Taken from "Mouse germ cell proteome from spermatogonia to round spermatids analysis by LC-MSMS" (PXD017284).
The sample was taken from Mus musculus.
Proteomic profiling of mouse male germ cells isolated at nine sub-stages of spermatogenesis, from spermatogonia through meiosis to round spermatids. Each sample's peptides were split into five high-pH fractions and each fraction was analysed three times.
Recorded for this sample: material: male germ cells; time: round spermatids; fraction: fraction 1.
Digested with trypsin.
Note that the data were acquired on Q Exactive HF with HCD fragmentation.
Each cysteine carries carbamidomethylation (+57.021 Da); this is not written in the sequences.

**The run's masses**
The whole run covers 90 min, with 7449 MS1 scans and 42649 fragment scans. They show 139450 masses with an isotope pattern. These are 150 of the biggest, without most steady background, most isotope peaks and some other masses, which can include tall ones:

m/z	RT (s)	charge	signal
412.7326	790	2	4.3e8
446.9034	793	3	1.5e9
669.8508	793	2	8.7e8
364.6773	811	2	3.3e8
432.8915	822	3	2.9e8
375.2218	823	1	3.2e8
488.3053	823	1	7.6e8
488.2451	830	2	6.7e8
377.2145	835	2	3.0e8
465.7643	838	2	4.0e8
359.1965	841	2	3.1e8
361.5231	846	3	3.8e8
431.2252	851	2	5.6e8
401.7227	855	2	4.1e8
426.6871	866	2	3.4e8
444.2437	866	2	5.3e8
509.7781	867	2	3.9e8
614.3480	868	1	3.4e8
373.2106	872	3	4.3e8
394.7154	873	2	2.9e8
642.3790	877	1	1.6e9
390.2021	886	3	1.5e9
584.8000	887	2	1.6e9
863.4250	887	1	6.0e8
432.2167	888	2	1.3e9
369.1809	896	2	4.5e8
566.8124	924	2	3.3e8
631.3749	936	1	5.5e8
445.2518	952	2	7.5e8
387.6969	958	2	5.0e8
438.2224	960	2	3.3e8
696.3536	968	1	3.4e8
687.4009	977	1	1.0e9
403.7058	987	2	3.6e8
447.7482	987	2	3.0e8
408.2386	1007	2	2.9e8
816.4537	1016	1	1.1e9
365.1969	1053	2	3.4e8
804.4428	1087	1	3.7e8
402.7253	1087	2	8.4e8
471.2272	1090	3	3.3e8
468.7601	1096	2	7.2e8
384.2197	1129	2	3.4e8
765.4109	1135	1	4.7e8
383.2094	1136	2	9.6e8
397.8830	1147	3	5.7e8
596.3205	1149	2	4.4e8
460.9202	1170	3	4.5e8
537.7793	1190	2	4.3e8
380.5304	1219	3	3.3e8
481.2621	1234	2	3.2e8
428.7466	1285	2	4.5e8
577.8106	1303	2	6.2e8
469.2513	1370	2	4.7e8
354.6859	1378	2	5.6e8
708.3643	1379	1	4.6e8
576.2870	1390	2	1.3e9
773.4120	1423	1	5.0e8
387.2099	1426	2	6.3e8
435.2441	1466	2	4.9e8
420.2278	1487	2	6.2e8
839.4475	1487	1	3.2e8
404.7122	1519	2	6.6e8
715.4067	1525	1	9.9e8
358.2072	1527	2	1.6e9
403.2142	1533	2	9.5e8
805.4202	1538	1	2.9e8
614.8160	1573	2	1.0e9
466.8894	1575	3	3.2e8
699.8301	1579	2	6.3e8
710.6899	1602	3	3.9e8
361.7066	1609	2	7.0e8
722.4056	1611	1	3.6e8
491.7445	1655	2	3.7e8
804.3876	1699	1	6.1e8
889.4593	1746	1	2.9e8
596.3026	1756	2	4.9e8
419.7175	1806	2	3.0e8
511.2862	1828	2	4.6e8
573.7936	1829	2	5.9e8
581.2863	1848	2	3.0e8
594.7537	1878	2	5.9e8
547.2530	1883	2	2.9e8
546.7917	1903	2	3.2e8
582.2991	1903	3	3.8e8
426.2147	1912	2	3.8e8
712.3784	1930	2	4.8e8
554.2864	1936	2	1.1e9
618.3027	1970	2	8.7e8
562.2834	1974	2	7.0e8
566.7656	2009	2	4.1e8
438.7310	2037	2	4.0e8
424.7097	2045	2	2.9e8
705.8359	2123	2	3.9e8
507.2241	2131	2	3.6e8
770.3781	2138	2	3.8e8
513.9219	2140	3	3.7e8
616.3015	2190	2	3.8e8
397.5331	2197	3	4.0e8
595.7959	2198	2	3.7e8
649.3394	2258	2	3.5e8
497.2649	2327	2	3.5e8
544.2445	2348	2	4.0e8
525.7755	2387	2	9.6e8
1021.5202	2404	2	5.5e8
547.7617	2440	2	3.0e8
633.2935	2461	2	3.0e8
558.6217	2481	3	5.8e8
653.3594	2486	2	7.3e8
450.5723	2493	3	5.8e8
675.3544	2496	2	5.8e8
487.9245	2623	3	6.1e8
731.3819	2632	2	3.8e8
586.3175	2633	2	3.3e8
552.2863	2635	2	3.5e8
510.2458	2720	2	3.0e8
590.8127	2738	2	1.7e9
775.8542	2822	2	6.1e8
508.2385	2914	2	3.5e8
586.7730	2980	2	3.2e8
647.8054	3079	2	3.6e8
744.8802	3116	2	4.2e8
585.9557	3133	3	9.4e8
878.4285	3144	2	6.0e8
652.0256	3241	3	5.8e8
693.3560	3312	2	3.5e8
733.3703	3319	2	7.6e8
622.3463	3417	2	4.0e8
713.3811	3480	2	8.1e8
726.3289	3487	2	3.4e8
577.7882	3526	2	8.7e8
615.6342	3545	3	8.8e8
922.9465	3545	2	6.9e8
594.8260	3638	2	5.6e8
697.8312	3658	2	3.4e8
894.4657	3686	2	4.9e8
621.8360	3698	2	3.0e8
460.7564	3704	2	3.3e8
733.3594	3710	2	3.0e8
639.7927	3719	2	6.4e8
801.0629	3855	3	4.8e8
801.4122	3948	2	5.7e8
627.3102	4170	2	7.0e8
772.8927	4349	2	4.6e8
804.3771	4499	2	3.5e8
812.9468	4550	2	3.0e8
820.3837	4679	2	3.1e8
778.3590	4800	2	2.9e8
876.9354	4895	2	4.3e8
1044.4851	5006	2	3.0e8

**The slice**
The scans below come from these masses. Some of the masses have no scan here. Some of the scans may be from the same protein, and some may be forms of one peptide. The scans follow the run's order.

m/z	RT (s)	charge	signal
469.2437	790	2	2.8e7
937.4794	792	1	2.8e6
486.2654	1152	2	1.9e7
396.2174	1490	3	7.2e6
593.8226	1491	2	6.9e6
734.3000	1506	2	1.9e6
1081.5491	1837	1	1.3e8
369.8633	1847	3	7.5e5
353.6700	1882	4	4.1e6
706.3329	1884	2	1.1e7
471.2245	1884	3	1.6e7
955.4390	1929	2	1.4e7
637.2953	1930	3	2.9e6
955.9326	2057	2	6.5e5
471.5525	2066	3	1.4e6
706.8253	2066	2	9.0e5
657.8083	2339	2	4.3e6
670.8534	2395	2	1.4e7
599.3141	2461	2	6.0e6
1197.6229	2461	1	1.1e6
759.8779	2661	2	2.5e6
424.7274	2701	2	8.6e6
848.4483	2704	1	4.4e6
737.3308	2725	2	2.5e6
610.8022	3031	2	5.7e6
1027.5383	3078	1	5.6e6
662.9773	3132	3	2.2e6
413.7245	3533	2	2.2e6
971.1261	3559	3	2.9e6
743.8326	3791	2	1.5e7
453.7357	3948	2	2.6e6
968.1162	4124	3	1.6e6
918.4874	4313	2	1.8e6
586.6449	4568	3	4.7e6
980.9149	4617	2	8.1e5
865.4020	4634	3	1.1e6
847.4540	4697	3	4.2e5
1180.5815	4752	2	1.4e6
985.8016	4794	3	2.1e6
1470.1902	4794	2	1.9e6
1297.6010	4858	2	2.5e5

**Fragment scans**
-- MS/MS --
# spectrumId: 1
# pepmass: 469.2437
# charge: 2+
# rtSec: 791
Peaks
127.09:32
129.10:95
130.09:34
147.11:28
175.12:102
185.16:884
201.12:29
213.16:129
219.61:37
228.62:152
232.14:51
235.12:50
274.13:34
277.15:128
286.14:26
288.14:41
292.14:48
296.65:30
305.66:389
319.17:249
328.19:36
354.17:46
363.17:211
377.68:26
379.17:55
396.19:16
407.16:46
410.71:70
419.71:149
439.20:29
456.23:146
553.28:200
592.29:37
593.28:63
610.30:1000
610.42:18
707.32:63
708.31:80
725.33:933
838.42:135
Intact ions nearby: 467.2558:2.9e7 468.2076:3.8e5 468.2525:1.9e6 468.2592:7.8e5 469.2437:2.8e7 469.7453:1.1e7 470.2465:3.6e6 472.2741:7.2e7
Candidates, best first:
1) VIDGPHSGR	very high, 99%
Peak labels:
y1: 175.12
y2: 232.14
y3: 319.17
y4: 456.23
y4²⁺: 228.62
y5: 553.28
y5²⁺: 277.15
y6: 610.30
y6²⁺: 305.66
y7: 725.33
y7²⁺: 363.17
y8: 838.42
y8²⁺: 419.71
b2: 213.16
b3: 328.19
y4-NH3: 439.20
y4-H2O²⁺: 219.61
y6-H2O: 592.29
y6-NH3: 593.28
y6-H2O²⁺: 296.65
y7-H2O: 707.32
y7-NH3: 708.31
y7-H2O²⁺: 354.17
y8-H2O²⁺: 410.71
a2: 185.16
internal PH: 235.12
internal IDG: 286.14
internal GPH: 292.14
internal GPHS: 379.17
internal DGPH: 407.16

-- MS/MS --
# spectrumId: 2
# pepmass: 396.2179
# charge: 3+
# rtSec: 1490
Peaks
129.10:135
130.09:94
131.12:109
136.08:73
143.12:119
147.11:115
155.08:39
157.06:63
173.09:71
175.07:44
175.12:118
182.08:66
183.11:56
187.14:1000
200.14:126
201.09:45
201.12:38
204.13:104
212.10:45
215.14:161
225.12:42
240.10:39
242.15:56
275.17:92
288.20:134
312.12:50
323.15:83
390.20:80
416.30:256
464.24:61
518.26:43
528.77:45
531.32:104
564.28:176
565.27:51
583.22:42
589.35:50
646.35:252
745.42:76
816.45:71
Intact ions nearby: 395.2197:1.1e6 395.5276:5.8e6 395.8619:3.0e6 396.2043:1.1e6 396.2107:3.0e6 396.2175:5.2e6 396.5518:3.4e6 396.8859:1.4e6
Candidates, best first:
1) LQEAVDDLRK	very high, 99%
Peak labels:
y1: 147.11
y3: 416.30
y4: 531.32
y5: 646.35
y6: 745.42
y7: 816.45
b2: 242.15
y1-H2O: 129.10
y1-NH3: 130.09
y3-NH3²⁺: 200.14
y9-NH3²⁺: 528.77
b2-NH3: 225.12
Likely co-fragmented peptide: ANHMEVLDAGK (3+, m/z 395.53): y2 204.13, y3 275.17, b3 323.15, y4 390.20, b5 583.22

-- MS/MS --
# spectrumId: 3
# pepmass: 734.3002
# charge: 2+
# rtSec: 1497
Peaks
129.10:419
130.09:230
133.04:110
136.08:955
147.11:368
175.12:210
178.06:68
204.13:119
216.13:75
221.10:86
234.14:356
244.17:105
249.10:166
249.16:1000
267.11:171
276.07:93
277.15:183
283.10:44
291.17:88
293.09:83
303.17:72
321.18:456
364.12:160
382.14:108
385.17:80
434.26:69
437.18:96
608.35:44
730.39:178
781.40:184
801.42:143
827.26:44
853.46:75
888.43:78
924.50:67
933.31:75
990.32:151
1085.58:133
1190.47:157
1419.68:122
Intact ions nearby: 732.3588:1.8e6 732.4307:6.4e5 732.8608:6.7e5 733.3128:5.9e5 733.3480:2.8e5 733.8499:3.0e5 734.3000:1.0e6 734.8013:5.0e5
Candidates, best first:
1) YICDNQDTISSK with an aluminium ion in place of three protons (+23.958 Da) (unlocalised)	high, 90%
Peak labels:
y1: 147.11
y2: 234.14
y3: 321.18
y4: 434.26
b2: 277.15
b3: 437.18
y1-H2O: 129.10
y1-NH3: 130.09
y2-H2O: 216.13
y3-H2O: 303.17
a2: 249.16
imm(C(cam)): 133.04
imm(Y): 136.08

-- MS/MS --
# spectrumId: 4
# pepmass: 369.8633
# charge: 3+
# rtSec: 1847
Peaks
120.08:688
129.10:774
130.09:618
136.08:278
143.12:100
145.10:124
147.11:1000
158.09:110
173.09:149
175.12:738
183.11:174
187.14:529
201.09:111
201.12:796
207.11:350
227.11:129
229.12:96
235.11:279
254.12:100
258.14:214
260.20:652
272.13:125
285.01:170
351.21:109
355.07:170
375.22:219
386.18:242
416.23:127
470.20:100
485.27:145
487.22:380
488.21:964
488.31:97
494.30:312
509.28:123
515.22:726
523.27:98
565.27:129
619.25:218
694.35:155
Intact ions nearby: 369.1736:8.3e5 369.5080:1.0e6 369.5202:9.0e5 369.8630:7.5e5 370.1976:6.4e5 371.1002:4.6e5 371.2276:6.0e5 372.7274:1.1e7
Candidates, best first:
1) NRDEVSFIK	very high, 99%
Peak labels:
y1: 147.11
y2: 260.20
y4: 494.30
b3: 386.18
b4: 515.22
y1-H2O: 129.10
y1-NH3: 130.09
b2-NH3: 254.12
a4: 487.22
imm(F): 120.08

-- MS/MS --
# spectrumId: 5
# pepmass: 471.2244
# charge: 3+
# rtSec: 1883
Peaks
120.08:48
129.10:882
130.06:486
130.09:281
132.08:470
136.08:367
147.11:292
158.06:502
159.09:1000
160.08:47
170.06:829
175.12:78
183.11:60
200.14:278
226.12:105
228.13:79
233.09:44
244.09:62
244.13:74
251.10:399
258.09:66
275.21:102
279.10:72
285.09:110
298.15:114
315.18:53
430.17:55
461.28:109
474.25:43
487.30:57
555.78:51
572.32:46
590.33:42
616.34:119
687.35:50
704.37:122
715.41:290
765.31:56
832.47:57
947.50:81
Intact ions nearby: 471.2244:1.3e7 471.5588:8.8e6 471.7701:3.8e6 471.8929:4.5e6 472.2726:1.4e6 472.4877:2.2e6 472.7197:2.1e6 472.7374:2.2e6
Candidates, best first:
1) WDYDKNEWKK	very high, 99%
Peak labels:
y1: 147.11
y2: 275.21
y3: 461.28
y4: 590.33
y5: 704.37
y6: 832.47
y7: 947.50
y7²⁺: 474.25
y8²⁺: 555.78
y1-H2O: 129.10
y1-NH3: 130.09
y4-H2O: 572.32
y5-NH3: 687.35
internal NEW: 430.17
imm(Y): 136.08
imm(W): 159.09

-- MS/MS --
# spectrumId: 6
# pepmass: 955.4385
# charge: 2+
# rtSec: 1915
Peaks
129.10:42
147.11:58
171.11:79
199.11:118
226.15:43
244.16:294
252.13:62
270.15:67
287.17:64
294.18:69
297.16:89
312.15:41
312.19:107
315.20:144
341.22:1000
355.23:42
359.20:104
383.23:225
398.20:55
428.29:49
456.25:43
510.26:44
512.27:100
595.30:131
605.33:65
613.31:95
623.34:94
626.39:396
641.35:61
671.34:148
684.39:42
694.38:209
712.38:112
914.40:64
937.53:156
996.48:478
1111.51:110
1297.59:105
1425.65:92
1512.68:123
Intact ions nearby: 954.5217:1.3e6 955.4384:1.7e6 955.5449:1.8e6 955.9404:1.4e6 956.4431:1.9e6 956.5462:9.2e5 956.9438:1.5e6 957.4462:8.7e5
Candidates, best first:
1) TPAQSGAWDPNNPNTPSR	very high, 99%
Peak labels:
y3: 359.20
y6: 671.34
y9: 996.48
y10: 1111.51
y11: 1297.59
y13: 1425.65
y14: 1512.68
b2: 199.11
b3: 270.15
b4: 398.20
b9: 914.40
b3-H2O: 252.13
a2: 171.11
internal PAQ: 297.16

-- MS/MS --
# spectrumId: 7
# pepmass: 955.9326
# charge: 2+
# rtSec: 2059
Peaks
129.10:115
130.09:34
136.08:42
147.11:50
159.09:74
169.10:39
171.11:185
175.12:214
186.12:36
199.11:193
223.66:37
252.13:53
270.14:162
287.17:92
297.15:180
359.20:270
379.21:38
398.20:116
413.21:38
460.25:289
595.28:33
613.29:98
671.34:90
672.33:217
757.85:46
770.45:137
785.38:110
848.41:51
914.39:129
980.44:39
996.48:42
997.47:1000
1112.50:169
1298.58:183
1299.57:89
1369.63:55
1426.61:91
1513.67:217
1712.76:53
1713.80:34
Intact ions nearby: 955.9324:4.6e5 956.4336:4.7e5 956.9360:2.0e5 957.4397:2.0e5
Compared with scan 6, the neutral mass is about 0.99 Da heavier. The peaks in common include that scan's b2, b3, b4, b9, y3 and y6. Shifted by that mass: scan 6's y9 to 997.47, y10 to 1112.50, y11 to 1298.58, y13 to 1426.61, y14 to 1513.67.
Candidates, best first:
1) TPAQSGAWDPN[Deamidated]NPNTPSR	low, 50%
2) TPAQSGAWDPNNPN[Deamidated]TPSR	low, 40%
Peak labels for the first candidate:
y1: 175.12
y3: 359.20
y4: 460.25
y6: 671.34
y7: 785.38
y9: 997.47
y10: 1112.50
y11: 1298.58
y12: 1369.63
y13: 1426.61
y14: 1513.67
y16: 1712.76
b2: 199.11
b3: 270.14
b4: 398.20
b7: 613.29
b9: 914.39
y9-NH3: 980.44
b3-H2O: 252.13
b7-H2O: 595.28
a2: 171.11
internal PA: 169.10
internal PAQ: 297.15
imm(W): 159.09

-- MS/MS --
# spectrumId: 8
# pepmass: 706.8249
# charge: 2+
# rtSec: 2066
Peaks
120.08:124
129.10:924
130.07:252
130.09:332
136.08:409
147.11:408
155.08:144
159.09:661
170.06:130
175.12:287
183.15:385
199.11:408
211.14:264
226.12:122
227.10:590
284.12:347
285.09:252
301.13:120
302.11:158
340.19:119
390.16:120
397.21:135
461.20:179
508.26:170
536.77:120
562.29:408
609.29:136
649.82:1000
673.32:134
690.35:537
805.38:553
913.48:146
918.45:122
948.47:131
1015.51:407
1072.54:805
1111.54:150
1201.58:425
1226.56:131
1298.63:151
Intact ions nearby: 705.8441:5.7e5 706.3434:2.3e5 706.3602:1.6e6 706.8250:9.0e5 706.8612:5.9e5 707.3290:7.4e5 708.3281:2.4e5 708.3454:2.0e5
Candidates, best first:
1) WDYDKN[Deamidated]EWKK	high, 85%
Peak labels:
y1: 147.11
y7: 948.47
y8: 1111.54
y9: 1226.56
b2: 302.11
y1-H2O: 129.10
y1-NH3: 130.09
imm(Y): 136.08
imm(W): 159.09

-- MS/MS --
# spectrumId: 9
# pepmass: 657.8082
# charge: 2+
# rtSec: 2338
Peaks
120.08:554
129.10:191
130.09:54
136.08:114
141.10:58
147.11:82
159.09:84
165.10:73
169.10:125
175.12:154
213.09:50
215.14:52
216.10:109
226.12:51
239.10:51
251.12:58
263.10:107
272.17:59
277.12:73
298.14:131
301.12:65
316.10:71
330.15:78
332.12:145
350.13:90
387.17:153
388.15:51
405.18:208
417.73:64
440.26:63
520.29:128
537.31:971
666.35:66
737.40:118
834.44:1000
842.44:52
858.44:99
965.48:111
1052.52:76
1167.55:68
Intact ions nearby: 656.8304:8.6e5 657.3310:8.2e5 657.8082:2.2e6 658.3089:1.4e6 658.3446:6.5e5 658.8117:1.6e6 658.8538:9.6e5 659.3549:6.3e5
Candidates, best first:
1) FN[Deamidated]SMPAEPPAPR	very high, 99%
Peak labels:
y1: 175.12
y2: 272.17
y4: 440.26
y5: 537.31
y6: 666.35
y7: 737.40
y8: 834.44
y8²⁺: 417.73
y9: 965.48
y10: 1052.52
y11: 1167.55
b2: 263.10
b3: 350.13
y5-NH3: 520.29
b3-H2O: 332.12
internal PA-CO: 141.10
internal PA: 169.10
internal PAE: 298.14
internal SMPA: 387.17
imm(F): 120.08

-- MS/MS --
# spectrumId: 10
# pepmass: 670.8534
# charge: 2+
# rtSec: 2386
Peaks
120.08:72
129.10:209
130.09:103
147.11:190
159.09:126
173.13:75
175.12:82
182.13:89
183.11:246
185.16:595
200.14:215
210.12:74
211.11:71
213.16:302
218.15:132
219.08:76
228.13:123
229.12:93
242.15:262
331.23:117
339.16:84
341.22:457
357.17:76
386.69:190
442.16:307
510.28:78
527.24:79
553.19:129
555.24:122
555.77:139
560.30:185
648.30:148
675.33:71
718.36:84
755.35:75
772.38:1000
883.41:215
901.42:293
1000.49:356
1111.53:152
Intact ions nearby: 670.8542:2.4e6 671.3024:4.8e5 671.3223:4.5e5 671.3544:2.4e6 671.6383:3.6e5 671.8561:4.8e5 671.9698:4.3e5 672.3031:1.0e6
Candidates, best first:
1) VLQVEPDNDLAK	very high, 99%
Peak labels:
y1: 147.11
y2: 218.15
y3: 331.23
y5: 560.30
y6: 675.33
y7: 772.38
y7²⁺: 386.69
y8: 901.42
y9: 1000.49
b2: 213.16
b3: 341.22
y1-H2O: 129.10
y1-NH3: 130.09
y2-H2O: 200.14
y7-NH3: 755.35
y8-H2O: 883.41
y10-NH3: 1111.53
y10-H2O²⁺: 555.77
a2: 185.16
internal VE-H2O: 211.11
internal QV: 228.13
internal VE: 229.12
internal LQ: 242.15
internal QVE-H2O: 339.16
internal QVE: 357.17
internal PDND: 442.16
internal PDNDL: 555.24

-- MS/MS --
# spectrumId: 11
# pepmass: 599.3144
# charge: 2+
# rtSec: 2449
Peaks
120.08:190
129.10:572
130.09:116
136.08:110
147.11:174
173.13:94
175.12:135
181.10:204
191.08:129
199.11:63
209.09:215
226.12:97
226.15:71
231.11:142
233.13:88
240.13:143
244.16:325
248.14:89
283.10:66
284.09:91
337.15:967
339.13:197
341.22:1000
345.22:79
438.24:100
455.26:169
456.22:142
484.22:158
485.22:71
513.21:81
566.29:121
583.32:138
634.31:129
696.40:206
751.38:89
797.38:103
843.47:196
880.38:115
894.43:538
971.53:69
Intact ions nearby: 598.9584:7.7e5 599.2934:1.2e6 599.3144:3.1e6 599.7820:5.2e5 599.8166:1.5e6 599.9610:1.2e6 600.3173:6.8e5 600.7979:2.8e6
Candidates, best first:
1) EPQFLQNPPK	very high, 99%
Peak labels:
y1: 147.11
y2: 244.16
y3: 341.22
y4: 455.26
y5: 583.32
y6: 696.40
y7: 843.47
y8: 971.53
y1-H2O: 129.10
y1-NH3: 130.09
y2-H2O: 226.15
y4-NH3: 438.24
y5-NH3: 566.29
b2-H2O: 209.09
b3-H2O: 337.15
b4-H2O: 484.22
a2: 199.11
internal PQ: 226.12
imm(F): 120.08

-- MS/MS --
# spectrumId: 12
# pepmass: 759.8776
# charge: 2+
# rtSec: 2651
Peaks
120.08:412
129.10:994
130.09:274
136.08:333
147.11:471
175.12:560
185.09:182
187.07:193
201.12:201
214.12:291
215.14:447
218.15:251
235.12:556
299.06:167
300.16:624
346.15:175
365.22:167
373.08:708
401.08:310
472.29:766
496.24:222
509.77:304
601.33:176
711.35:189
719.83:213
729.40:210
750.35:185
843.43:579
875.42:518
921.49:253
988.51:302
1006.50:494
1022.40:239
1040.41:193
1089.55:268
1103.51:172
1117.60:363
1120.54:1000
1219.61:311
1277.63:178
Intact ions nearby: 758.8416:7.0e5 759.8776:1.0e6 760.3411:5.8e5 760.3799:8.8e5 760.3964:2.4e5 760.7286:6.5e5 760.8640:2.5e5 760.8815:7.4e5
Candidates, best first:
1) ADIVNYNQEPLSR	very high, 99%
Peak labels:
y1: 175.12
y4: 472.29
y5: 601.33
y7: 843.43
y8: 1006.50
y9: 1120.54
y10: 1219.61
b2: 187.07
b3: 300.16
y9-NH3: 1103.51
b5-NH3: 496.24
imm(Y): 136.08

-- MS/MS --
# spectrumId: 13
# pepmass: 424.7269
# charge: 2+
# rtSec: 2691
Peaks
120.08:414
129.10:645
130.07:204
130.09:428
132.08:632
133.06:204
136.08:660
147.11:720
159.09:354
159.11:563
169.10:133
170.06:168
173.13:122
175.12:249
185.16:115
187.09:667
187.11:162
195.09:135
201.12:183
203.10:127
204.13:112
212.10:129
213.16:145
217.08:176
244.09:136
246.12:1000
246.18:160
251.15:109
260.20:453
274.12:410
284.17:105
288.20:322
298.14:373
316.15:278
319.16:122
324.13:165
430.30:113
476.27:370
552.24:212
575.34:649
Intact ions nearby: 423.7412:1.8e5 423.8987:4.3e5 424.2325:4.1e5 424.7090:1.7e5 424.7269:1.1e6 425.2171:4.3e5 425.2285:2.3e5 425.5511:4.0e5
Candidates, best first:
1) SWVSEIK	very high, 99%
Peak labels:
y1: 147.11
y2: 260.20
y4: 476.27
y5: 575.34
b2: 274.12
y1-H2O: 129.10
y1-NH3: 130.09
a2: 246.12
internal VSE-H2O: 298.14
internal VSE: 316.15
imm(W): 159.09

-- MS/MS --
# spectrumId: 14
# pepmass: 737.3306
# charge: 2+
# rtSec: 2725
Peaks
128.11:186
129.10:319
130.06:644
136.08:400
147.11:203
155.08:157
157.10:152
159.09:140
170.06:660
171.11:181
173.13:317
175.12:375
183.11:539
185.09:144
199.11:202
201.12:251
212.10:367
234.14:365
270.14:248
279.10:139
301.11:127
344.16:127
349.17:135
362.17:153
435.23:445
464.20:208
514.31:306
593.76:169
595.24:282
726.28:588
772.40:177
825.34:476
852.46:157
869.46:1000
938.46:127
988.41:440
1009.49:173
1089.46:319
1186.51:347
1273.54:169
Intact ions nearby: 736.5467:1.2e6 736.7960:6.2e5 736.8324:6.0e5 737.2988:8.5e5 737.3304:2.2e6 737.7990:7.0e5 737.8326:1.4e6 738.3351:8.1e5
Candidates, best first:
1) VTSPTYVMMDDSK	very high, 99%
Peak labels:
y1: 147.11
y2: 234.14
y3: 349.17
y4: 464.20
y5: 595.24
y6: 726.28
y7: 825.34
y8: 988.41
y9: 1089.46
y10: 1186.51
y10²⁺: 593.76
y11: 1273.54
b2: 201.12
y1-H2O: 129.10
b2-H2O: 183.11
b3-H2O: 270.14
a2: 173.13
internal SP-CO: 157.10
internal PT-CO: 171.11
internal SP: 185.09
internal PT: 199.11
internal PTY-H2O: 344.16
internal PTY: 362.17
imm(Y): 136.08

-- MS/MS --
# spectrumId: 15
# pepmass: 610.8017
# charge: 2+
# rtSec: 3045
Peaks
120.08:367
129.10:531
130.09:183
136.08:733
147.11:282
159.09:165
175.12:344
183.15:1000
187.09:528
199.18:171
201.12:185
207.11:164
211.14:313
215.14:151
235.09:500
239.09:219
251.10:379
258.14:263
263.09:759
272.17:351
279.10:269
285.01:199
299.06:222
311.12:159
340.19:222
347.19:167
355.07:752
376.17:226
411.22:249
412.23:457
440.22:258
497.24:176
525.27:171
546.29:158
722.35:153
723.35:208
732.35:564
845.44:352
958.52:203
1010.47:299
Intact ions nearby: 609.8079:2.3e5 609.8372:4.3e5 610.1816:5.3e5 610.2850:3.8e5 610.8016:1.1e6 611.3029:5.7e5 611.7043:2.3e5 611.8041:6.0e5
Candidates, best first:
1) MMLLGEAGAAEK	very high, 99%
Peak labels:
y1: 147.11
y3: 347.19
y8: 732.35
y9: 845.44
y10: 958.52
b2: 263.09
b3: 376.17
y1-H2O: 129.10
y1-NH3: 130.09
y2-H2O: 258.14
a2: 235.09

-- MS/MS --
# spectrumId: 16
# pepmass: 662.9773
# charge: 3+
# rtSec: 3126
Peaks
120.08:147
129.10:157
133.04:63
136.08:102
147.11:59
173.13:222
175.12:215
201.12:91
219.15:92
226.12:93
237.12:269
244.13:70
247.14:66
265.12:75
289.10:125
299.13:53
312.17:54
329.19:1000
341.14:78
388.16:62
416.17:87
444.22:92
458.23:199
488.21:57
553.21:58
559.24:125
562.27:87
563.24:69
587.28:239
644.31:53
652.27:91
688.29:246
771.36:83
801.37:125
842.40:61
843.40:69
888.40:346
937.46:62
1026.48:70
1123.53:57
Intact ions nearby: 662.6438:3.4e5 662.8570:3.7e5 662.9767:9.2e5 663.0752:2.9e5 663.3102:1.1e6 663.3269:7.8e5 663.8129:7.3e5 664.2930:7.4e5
Candidates, best first:
1) KWEN[Deamidated]PPPSNAGLEDFER	very low, 35%
2) KWENPPPSN[Deamidated]AGLEDFER	very low, 5%
Peak labels for the first candidate:
y1: 175.12
y3²⁺: 226.12
b3: 444.22
b4: 559.24
b15²⁺: 842.40
imm(F): 120.08

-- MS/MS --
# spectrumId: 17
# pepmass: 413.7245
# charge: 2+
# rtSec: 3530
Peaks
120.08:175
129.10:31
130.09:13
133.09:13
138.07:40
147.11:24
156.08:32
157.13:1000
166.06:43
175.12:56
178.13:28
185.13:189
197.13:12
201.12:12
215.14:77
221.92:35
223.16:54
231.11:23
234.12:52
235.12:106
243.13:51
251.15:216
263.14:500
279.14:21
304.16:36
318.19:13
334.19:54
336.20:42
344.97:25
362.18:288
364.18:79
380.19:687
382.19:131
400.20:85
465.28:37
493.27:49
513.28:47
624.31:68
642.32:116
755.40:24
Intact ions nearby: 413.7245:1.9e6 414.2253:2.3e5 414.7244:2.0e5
Candidates, best first:
1) ALELHPF	very high, 99%
Peak labels:
y2: 263.14
y3: 400.20
y4: 513.28
y5: 642.32
y6: 755.40
b2: 185.13
y3-H2O: 382.19
y5-H2O: 624.31
a2: 157.13
internal LE-CO: 215.14
internal LH-CO: 223.16
internal HP: 235.12
internal LE: 243.13
internal LH: 251.15
internal ELH-H2O: 362.18
internal ELH: 380.19
internal LELH: 493.27
imm(F): 120.08

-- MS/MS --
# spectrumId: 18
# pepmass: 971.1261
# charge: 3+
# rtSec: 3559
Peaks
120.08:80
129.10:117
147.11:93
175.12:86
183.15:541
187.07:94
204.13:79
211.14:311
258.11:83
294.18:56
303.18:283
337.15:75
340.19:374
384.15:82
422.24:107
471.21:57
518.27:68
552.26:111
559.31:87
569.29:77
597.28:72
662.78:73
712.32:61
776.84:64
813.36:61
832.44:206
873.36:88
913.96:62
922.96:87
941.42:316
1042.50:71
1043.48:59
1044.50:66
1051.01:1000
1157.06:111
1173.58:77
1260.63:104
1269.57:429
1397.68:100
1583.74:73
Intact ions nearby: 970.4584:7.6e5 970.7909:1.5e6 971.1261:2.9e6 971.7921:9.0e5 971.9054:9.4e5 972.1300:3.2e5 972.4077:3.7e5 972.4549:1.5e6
Candidates, best first:
1) EREHNFQPGDNVEVCEGELINLQGK	high, 90%
Peak labels:
y1: 147.11
y2: 204.13
y5: 559.31
y11: 1260.63
b4: 552.26
b6: 813.36
b7: 941.42
b7²⁺: 471.21
b11²⁺: 662.78
b12²⁺: 712.32
b13²⁺: 776.84
y1-H2O: 129.10
imm(F): 120.08

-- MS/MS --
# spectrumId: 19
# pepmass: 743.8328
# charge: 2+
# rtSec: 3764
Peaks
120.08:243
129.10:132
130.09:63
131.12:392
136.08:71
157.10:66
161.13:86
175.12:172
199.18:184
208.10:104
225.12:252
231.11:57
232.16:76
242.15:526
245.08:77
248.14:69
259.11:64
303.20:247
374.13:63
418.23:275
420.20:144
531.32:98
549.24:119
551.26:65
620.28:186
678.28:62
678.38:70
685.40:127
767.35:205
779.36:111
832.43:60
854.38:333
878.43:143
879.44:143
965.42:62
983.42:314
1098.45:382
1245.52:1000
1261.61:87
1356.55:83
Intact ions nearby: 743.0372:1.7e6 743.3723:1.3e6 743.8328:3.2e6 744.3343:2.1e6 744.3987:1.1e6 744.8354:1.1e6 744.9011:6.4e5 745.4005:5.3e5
Candidates, best first:
1) IQFN[Deamidated]ESFAEMNR	very high, 99%
Peak labels:
y1: 175.12
y3: 420.20
y4: 549.24
y5: 620.28
y6: 767.35
y7: 854.38
y8: 983.42
y9: 1098.45
y10: 1245.52
b2: 242.15
y8-H2O: 965.42
y11-NH3: 1356.55
y11-H2O²⁺: 678.28
b2-NH3: 225.12
internal N[Deamidated]E: 245.08
imm(F): 120.08

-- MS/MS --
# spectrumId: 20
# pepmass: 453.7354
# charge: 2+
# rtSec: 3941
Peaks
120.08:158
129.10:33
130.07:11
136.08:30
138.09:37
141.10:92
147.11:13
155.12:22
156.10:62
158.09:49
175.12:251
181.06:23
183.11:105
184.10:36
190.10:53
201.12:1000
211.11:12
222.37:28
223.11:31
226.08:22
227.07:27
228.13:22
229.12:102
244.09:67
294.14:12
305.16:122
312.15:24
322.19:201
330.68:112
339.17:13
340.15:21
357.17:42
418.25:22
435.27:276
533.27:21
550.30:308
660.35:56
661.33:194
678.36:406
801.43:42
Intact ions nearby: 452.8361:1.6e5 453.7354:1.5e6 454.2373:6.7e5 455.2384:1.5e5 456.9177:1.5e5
Candidates, best first:
1) DLQDLFR	moderate, 70%
2) DLQDIFR	very low, 30%
Peak labels for the first candidate:
y1: 175.12
y2: 322.19
y3: 435.27
y4: 550.30
y5: 678.36
b2: 229.12
b3: 357.17
y1-NH3: 158.09
y2-NH3: 305.16
y3-NH3: 418.25
y4-NH3: 533.27
y5-H2O: 660.35
y5-NH3: 661.33
y5-H2O²⁺: 330.68
b2-H2O: 211.11
b3-H2O: 339.17
b3-NH3: 340.15
a2: 201.12
internal QD: 244.09
imm(F): 120.08

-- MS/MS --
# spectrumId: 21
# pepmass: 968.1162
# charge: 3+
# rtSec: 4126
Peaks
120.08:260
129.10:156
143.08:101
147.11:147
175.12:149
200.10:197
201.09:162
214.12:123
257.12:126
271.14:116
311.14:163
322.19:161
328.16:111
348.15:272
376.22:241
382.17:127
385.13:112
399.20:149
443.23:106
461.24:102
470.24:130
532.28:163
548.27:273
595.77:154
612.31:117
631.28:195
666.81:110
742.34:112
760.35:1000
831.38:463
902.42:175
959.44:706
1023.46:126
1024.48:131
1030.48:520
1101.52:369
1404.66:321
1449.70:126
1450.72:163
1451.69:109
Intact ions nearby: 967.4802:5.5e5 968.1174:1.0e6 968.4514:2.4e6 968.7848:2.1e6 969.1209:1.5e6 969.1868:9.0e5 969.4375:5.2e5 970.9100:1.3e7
Candidates, best first:
1) EAFLASEDAGQAAAAAAQQAAGAAPDGDGATK	high, 90%
Peak labels:
y1: 147.11
y4: 376.22
y6: 548.27
y8: 760.35
y9: 831.38
y10: 902.42
y11: 959.44
y12: 1030.48
y13: 1101.52
b2: 201.09
b3: 348.15
b4: 461.24
b5: 532.28
y1-H2O: 129.10
y8-H2O: 742.34
b4-H2O: 443.23
internal AA: 143.08
internal QA: 200.10
internal AAA: 214.12
internal QQ: 257.12
internal QAA: 271.14
internal AQQ: 328.16
internal PDGD: 385.13
internal AAQQ: 399.20
imm(F): 120.08

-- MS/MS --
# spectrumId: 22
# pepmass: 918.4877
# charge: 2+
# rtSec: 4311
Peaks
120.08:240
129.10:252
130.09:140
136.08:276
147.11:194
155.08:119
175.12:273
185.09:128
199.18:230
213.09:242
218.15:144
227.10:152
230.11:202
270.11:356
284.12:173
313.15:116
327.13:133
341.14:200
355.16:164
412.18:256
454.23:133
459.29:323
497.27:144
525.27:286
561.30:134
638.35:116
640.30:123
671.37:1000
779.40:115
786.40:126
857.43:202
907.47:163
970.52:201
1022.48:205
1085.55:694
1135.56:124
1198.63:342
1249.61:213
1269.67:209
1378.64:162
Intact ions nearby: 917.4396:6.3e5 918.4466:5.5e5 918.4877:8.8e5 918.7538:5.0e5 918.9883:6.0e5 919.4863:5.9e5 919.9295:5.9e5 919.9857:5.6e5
Candidates, best first:
1) LLGPDAAIN[Deamidated]LADPDGALAK	very high, 99%
Peak labels:
y1: 147.11
y2: 218.15
y5: 459.29
y7: 671.37
y8: 786.40
y9: 857.43
y10: 970.52
y11: 1085.55
y12: 1198.63
y13: 1269.67
b7: 638.35
y1-H2O: 129.10
y1-NH3: 130.09
a2: 199.18
internal GP: 155.08
internal PD-CO: 185.09
internal PD: 213.09
internal GPD: 270.11
internal PDA: 284.12
internal GPDA: 341.14
internal PDAA: 355.16
internal PDGAL: 454.23
internal PDGALA: 525.27

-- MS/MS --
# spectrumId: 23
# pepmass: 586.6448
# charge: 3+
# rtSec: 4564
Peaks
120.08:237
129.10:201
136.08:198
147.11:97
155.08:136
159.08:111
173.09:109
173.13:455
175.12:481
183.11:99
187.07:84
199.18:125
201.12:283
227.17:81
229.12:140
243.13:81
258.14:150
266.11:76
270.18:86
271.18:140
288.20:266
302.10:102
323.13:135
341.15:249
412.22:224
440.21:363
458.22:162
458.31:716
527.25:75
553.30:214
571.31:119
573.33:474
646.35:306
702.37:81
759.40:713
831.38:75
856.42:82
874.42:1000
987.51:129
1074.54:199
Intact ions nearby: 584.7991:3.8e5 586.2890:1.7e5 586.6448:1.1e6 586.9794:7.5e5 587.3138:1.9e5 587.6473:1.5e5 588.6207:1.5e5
Candidates, best first:
1) EATGVLLSIDGEDGIIR	very high, 99%
Peak labels:
y1: 175.12
y2: 288.20
y4: 458.31
y5: 573.33
y6: 702.37
y7: 759.40
y8: 874.42
y9: 987.51
y10: 1074.54
b5: 458.22
b6: 571.31
y2-NH3: 271.18
y8-H2O: 856.42
b4-H2O: 341.15
b5-H2O: 440.21
b6-H2O: 553.30
a2: 173.09
internal TG: 159.08
internal LS-CO: 173.13
internal LS-H2O: 183.11
internal GE: 187.07
internal LL-CO: 199.18
internal LS: 201.12
internal LL: 227.17
internal ID: 229.12
internal TGV: 258.14
internal GVL: 270.18
internal DGE: 302.10

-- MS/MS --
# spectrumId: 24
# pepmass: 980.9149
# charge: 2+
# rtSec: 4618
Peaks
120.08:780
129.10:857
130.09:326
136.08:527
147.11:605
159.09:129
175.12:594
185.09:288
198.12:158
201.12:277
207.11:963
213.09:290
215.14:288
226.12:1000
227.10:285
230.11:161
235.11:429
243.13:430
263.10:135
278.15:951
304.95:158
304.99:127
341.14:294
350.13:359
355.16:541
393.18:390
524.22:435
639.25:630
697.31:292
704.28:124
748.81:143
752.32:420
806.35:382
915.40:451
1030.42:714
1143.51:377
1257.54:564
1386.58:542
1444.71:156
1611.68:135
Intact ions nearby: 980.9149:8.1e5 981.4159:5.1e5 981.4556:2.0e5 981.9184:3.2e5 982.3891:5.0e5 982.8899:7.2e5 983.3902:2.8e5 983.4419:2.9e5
Candidates, best first:
1) SFDPQENLDYLDMDMK	very high, 99%
Peak labels:
y1: 147.11
y2: 278.15
y3: 393.18
y4: 524.22
y5: 639.25
y6: 752.32
y7: 915.40
y8: 1030.42
y9: 1143.51
y10: 1257.54
y11: 1386.58
y13: 1611.68
y13²⁺: 806.35
b2: 235.11
b3: 350.13
b6: 704.28
y1-H2O: 129.10
y1-NH3: 130.09
y12-H2O²⁺: 748.81
a2: 207.11
internal DP-CO: 185.09
internal PQ-CO: 198.12
internal DP: 213.09
internal PQ: 226.12
internal FD: 263.10
internal DPQ: 341.14
internal PQE: 355.16
internal PQENLD: 697.31
imm(F): 120.08
imm(Y): 136.08

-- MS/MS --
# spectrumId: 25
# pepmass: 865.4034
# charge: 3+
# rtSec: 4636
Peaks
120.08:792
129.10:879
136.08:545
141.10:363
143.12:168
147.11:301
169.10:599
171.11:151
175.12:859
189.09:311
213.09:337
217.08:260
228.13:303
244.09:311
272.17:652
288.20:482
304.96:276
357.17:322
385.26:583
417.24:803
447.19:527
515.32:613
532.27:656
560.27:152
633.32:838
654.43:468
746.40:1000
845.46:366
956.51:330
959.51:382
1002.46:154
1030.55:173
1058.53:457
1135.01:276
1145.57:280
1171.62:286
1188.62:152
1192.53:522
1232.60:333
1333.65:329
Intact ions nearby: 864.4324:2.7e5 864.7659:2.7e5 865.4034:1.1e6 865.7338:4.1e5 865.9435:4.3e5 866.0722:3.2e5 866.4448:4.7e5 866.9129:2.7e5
Candidates, best first:
1) LNEDMACSVAGITSDANVLTN[Deamidated]ELR	very high, 98%
Peak labels:
y1: 175.12
y2: 288.20
y3: 417.24
y4: 532.27
y5: 633.32
y6: 746.40
y7: 845.46
y8: 959.51
y9: 1030.55
y10: 1145.57
y11: 1232.60
y12: 1333.65
b2: 228.13
b3: 357.17
internal VA-CO: 143.12
internal VA: 171.11
internal TS: 189.09
internal TN[Deamidated]: 217.08
internal NE: 244.09

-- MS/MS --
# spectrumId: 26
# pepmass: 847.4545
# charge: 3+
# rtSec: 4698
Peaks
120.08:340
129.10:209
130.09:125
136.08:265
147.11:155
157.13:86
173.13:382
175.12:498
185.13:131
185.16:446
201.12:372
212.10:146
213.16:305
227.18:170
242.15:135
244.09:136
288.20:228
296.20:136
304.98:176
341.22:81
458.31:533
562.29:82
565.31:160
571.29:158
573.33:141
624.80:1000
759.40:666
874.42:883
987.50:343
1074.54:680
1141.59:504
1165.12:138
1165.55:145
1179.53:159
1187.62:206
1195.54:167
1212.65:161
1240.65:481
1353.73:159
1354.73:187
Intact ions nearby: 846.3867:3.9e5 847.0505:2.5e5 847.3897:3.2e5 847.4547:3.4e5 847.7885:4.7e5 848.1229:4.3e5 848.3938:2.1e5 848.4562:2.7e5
Against scan 23, this peptide measures about 782.43 Da heavier. Shared peaks include scan 23's y1, y2, y4, y5, y7, y8 and y10. Shifted by that mass: that scan's b5 to 1240.65 (b12 here), b6 to 1353.73 (b13 here).
Candidates, best first:
1) VILGEDREATGVLLSIDGEDGIIR	very high, 99%
Peak labels:
y1: 175.12
y2: 288.20
y4: 458.31
y5: 573.33
y7: 759.40
y8: 874.42
y10: 1074.54
y11: 1187.62
b2: 213.16
b11: 1141.59
b11²⁺: 571.29
b12: 1240.65
b13: 1353.73
b11-H2O²⁺: 562.29
a2: 185.16
a12: 1212.65
internal LS-CO: 173.13
internal LS: 201.12
internal IL: 227.18
b13+i: 1354.73

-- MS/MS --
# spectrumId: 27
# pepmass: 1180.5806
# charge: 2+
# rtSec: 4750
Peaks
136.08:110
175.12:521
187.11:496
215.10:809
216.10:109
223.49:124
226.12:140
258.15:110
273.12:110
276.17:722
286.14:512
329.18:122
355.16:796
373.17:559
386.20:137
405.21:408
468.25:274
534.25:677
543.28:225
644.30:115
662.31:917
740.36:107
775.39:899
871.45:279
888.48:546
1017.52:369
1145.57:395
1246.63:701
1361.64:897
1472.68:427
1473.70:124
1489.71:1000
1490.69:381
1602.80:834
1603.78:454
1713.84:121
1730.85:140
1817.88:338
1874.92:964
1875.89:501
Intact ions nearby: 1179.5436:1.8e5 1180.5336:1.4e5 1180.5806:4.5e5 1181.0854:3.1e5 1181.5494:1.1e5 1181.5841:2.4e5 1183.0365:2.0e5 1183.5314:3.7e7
Candidates, best first:
1) DVASLGSQLQDTQELLQEETR	very high, 99%
Peak labels:
y1: 175.12
y2: 276.17
y3: 405.21
y4: 534.25
y5: 662.31
y6: 775.39
y7: 888.48
y8: 1017.52
y9: 1145.57
y10: 1246.63
y11: 1361.64
y12: 1489.71
y13: 1602.80
y14: 1730.85
y15: 1817.88
y16: 1874.92
b2: 215.10
b3: 286.14
b4: 373.17
b6: 543.28
b9: 871.45
b14: 1472.68
y5-H2O: 644.30
y14-NH3: 1713.84
b4-H2O: 355.16
b5-H2O: 468.25
b8-H2O: 740.36
a2: 187.11
a3: 258.15
internal SQ: 216.10
internal GSQ: 273.12
internal SQL: 329.18
internal LGSQ: 386.20

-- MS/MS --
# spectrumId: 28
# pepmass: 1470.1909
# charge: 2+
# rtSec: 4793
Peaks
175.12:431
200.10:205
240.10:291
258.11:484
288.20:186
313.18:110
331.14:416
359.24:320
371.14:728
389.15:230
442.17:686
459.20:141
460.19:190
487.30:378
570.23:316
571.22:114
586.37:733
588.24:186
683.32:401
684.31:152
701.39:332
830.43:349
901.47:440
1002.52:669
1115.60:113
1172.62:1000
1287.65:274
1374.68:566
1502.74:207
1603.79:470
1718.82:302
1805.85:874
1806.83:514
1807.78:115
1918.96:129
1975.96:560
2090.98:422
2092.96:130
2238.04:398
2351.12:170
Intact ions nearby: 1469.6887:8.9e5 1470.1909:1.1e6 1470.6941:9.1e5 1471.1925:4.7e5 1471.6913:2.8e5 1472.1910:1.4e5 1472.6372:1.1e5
Candidates, best first:
1) EQMAQLFDGLSDTQSDGLTAEDVQALR with an M+1 precursor	very high, 99%
Peak labels:
y1: 175.12
y2: 288.20
y3: 359.24
y4: 487.30
y5: 586.37
y6: 701.39
y7: 830.43
y8: 901.47
y9: 1002.52
y10: 1115.60
y11: 1172.62
y12: 1287.65
y13: 1374.68
y14: 1502.74
y15: 1603.79
y16: 1718.82
y17: 1805.85
y19: 1975.96
y20: 2090.98
y21: 2238.04
y22: 2351.12
b2: 258.11
b3: 389.15
b4: 460.19
b5: 588.24
b2-H2O: 240.10
b3-H2O: 371.14
b4-H2O: 442.17
b5-H2O: 570.23
b5-NH3: 571.22
b6-H2O: 683.32
internal AQ: 200.10
internal AQL: 313.18
internal QMA: 331.14
internal QMAQ: 459.20

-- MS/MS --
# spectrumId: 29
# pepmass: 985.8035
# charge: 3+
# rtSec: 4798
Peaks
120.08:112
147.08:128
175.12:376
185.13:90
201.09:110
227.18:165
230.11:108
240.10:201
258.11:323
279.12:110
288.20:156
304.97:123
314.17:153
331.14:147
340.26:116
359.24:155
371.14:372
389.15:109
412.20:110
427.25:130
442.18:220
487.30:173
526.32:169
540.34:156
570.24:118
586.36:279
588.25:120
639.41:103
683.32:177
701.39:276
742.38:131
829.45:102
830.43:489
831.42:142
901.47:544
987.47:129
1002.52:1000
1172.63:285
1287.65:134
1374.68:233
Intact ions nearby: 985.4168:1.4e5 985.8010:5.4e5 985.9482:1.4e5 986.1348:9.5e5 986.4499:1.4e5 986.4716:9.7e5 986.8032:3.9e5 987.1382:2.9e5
Candidates, best first:
1) EQM[Oxidation]AQLFDGLSDTQSDGLTAEDVQALR with an M+1 precursor	high, 85%
Peak labels:
y1: 175.12
y2: 288.20
y3: 359.24
y4: 487.30
y5: 586.36
y6: 701.39
y7: 830.43
y8: 901.47
y9: 1002.52
y11: 1172.63
y12: 1287.65
y13: 1374.68
b2: 258.11
b2-H2O: 240.10
a2: 230.11
internal AL: 185.13
internal AE: 201.09
imm(F): 120.08

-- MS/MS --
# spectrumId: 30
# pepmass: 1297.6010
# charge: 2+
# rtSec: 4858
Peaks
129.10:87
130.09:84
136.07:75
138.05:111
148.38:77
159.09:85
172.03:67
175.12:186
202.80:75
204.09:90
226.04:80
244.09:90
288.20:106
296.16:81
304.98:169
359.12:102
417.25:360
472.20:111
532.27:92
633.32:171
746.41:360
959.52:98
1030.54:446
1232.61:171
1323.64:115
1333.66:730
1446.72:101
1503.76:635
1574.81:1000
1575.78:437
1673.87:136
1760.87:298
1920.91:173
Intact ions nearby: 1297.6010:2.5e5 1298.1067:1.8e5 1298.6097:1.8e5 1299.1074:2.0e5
Same neutral mass as scan 25, at another charge, but 4 min later. Recurring here: scan 25's y3, y4, y5, y6, y8, y9, y11 and y12.
Candidates, best first:
1) LNEDMACSVAGITSDANVLTN[Deamidated]ELR	very high, 99%
Peak labels:
y1: 175.12
y2: 288.20
y3: 417.25
y4: 532.27
y5: 633.32
y6: 746.41
y8: 959.52
y9: 1030.54
y11: 1232.61
y12: 1333.66
y13: 1446.72
y14: 1503.76
y15: 1574.81
y16: 1673.87
y17: 1760.87
y18: 1920.91
b4: 472.20
internal NE: 244.09
internal NED: 359.12

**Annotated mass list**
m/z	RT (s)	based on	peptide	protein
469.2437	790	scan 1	VIDGPHSGR	Supt5h
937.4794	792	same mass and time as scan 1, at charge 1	VIDGPHSGR	Supt5h
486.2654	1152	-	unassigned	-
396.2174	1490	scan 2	LQEAVDDLRK	Spag1
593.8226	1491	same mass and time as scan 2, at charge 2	LQEAVDDLRK	Spag1
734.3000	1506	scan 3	YICDNQDTISSK + an aluminium ion in place of three protons (+23.958 Da) (site open)	ALB of Bos taurus, a contaminant
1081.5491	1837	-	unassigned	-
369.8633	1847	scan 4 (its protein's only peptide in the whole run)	NRDEVSFIK	Snrnp25 (rests on one peptide)
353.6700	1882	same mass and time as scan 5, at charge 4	WDYDKNEWKK	Cox4i1
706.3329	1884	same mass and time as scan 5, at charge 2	WDYDKNEWKK	Cox4i1
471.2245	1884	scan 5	WDYDKNEWKK	Cox4i1
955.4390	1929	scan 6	TPAQSGAWDPNNPNTPSR	Supt5h
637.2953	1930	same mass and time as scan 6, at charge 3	TPAQSGAWDPNNPNTPSR	Supt5h
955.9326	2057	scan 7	TPAQSGAWDPN[Deamidated]NPNTPSR (site uncertain)	Supt5h
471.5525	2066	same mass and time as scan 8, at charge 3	WDYDKN[Deamidated]EWKK	Cox4i1
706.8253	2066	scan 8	WDYDKN[Deamidated]EWKK	Cox4i1
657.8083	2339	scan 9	FN[Deamidated]SMPAEPPAPR	Tcfl5
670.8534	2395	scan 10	VLQVEPDNDLAK	Spag1
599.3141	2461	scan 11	EPQFLQNPPK	Cabyr
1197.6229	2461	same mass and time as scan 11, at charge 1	EPQFLQNPPK	Cabyr
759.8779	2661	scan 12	ADIVNYNQEPLSR	Rab28
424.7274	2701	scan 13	SWVSEIK	Spag1
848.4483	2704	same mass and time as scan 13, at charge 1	SWVSEIK	Spag1
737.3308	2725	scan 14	VTSPTYVMMDDSK	Cabyr
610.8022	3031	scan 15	MMLLGEAGAAEK	Tcfl5
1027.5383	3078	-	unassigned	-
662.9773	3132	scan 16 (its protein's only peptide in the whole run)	KWEN[Deamidated]PPPSNAGLEDFER (only a guess)	Prkacb, if the peptide is right (rests on one peptide)
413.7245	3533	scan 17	ALELHPF	Spag1
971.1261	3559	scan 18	EREHNFQPGDNVEVCEGELINLQGK	Supt5h
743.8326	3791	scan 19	IQFN[Deamidated]ESFAEMNR	Cox4i1
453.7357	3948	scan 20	DLQDLFR (I or L uncertain)	Cpt1b (or a close relative)
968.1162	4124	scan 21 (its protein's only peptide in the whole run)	EAFLASEDAGQAAAAAAQQAAGAAPDGDGATK	Pnma6e (rests on one peptide)
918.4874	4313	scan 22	LLGPDAAIN[Deamidated]LADPDGALAK	Dctn2
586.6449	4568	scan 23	EATGVLLSIDGEDGIIR	Supt5h
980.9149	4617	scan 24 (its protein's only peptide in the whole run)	SFDPQENLDYLDMDMK	Smcr8 (rests on one peptide)
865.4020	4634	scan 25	LNEDMACSVAGITSDANVLTN[Deamidated]ELR	Psma4
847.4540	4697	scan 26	VILGEDREATGVLLSIDGEDGIIR	Supt5h
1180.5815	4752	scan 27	DVASLGSQLQDTQELLQEETR	Myh11
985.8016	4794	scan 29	EQM[Oxidation]AQLFDGLSDTQSDGLTAEDVQALR with an M+1 precursor	Spag1
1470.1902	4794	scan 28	EQMAQLFDGLSDTQSDGLTAEDVQALR with an M+1 precursor	Spag1
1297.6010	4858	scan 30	LNEDMACSVAGITSDANVLTN[Deamidated]ELR	Psma4

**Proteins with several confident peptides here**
- Scans 1, 6, 7, 18, 23 and 26: 5 peptides of Transcription elongation factor SPT5 (Supt5h, O55201). These scans cover residues 413-437, 600-608, 808-825 and 1037-1060 of its 1082 residues.
- Scans 2, 10, 13, 17, 28 and 29: 5 peptides of Sperm-associated antigen 1 (Spag1, Q80ZX8). These scans cover residues 103-109, 296-317, 498-504 and 870-896 of its 901 residues.
- Scans 5, 8 and 19: 2 peptides of Cytochrome c oxidase subunit 4 isoform 1, mitochondrial (Cox4i1, P19783). These scans cover residues 84-95 and 160-169 of its 169 residues.
- Scans 9 and 15: 2 peptides of Tcfl5 protein (Tcfl5, Q32NY8). These scans cover residues 125-136 and 181-192 of its 489 residues.
- Scans 11 and 14: 2 peptides of Isoform 2 of Calcium-binding tyrosine phosphorylation-regulated protein (Cabyr, Q9D424-2). These scans cover residues 234-256 of its 381 residues.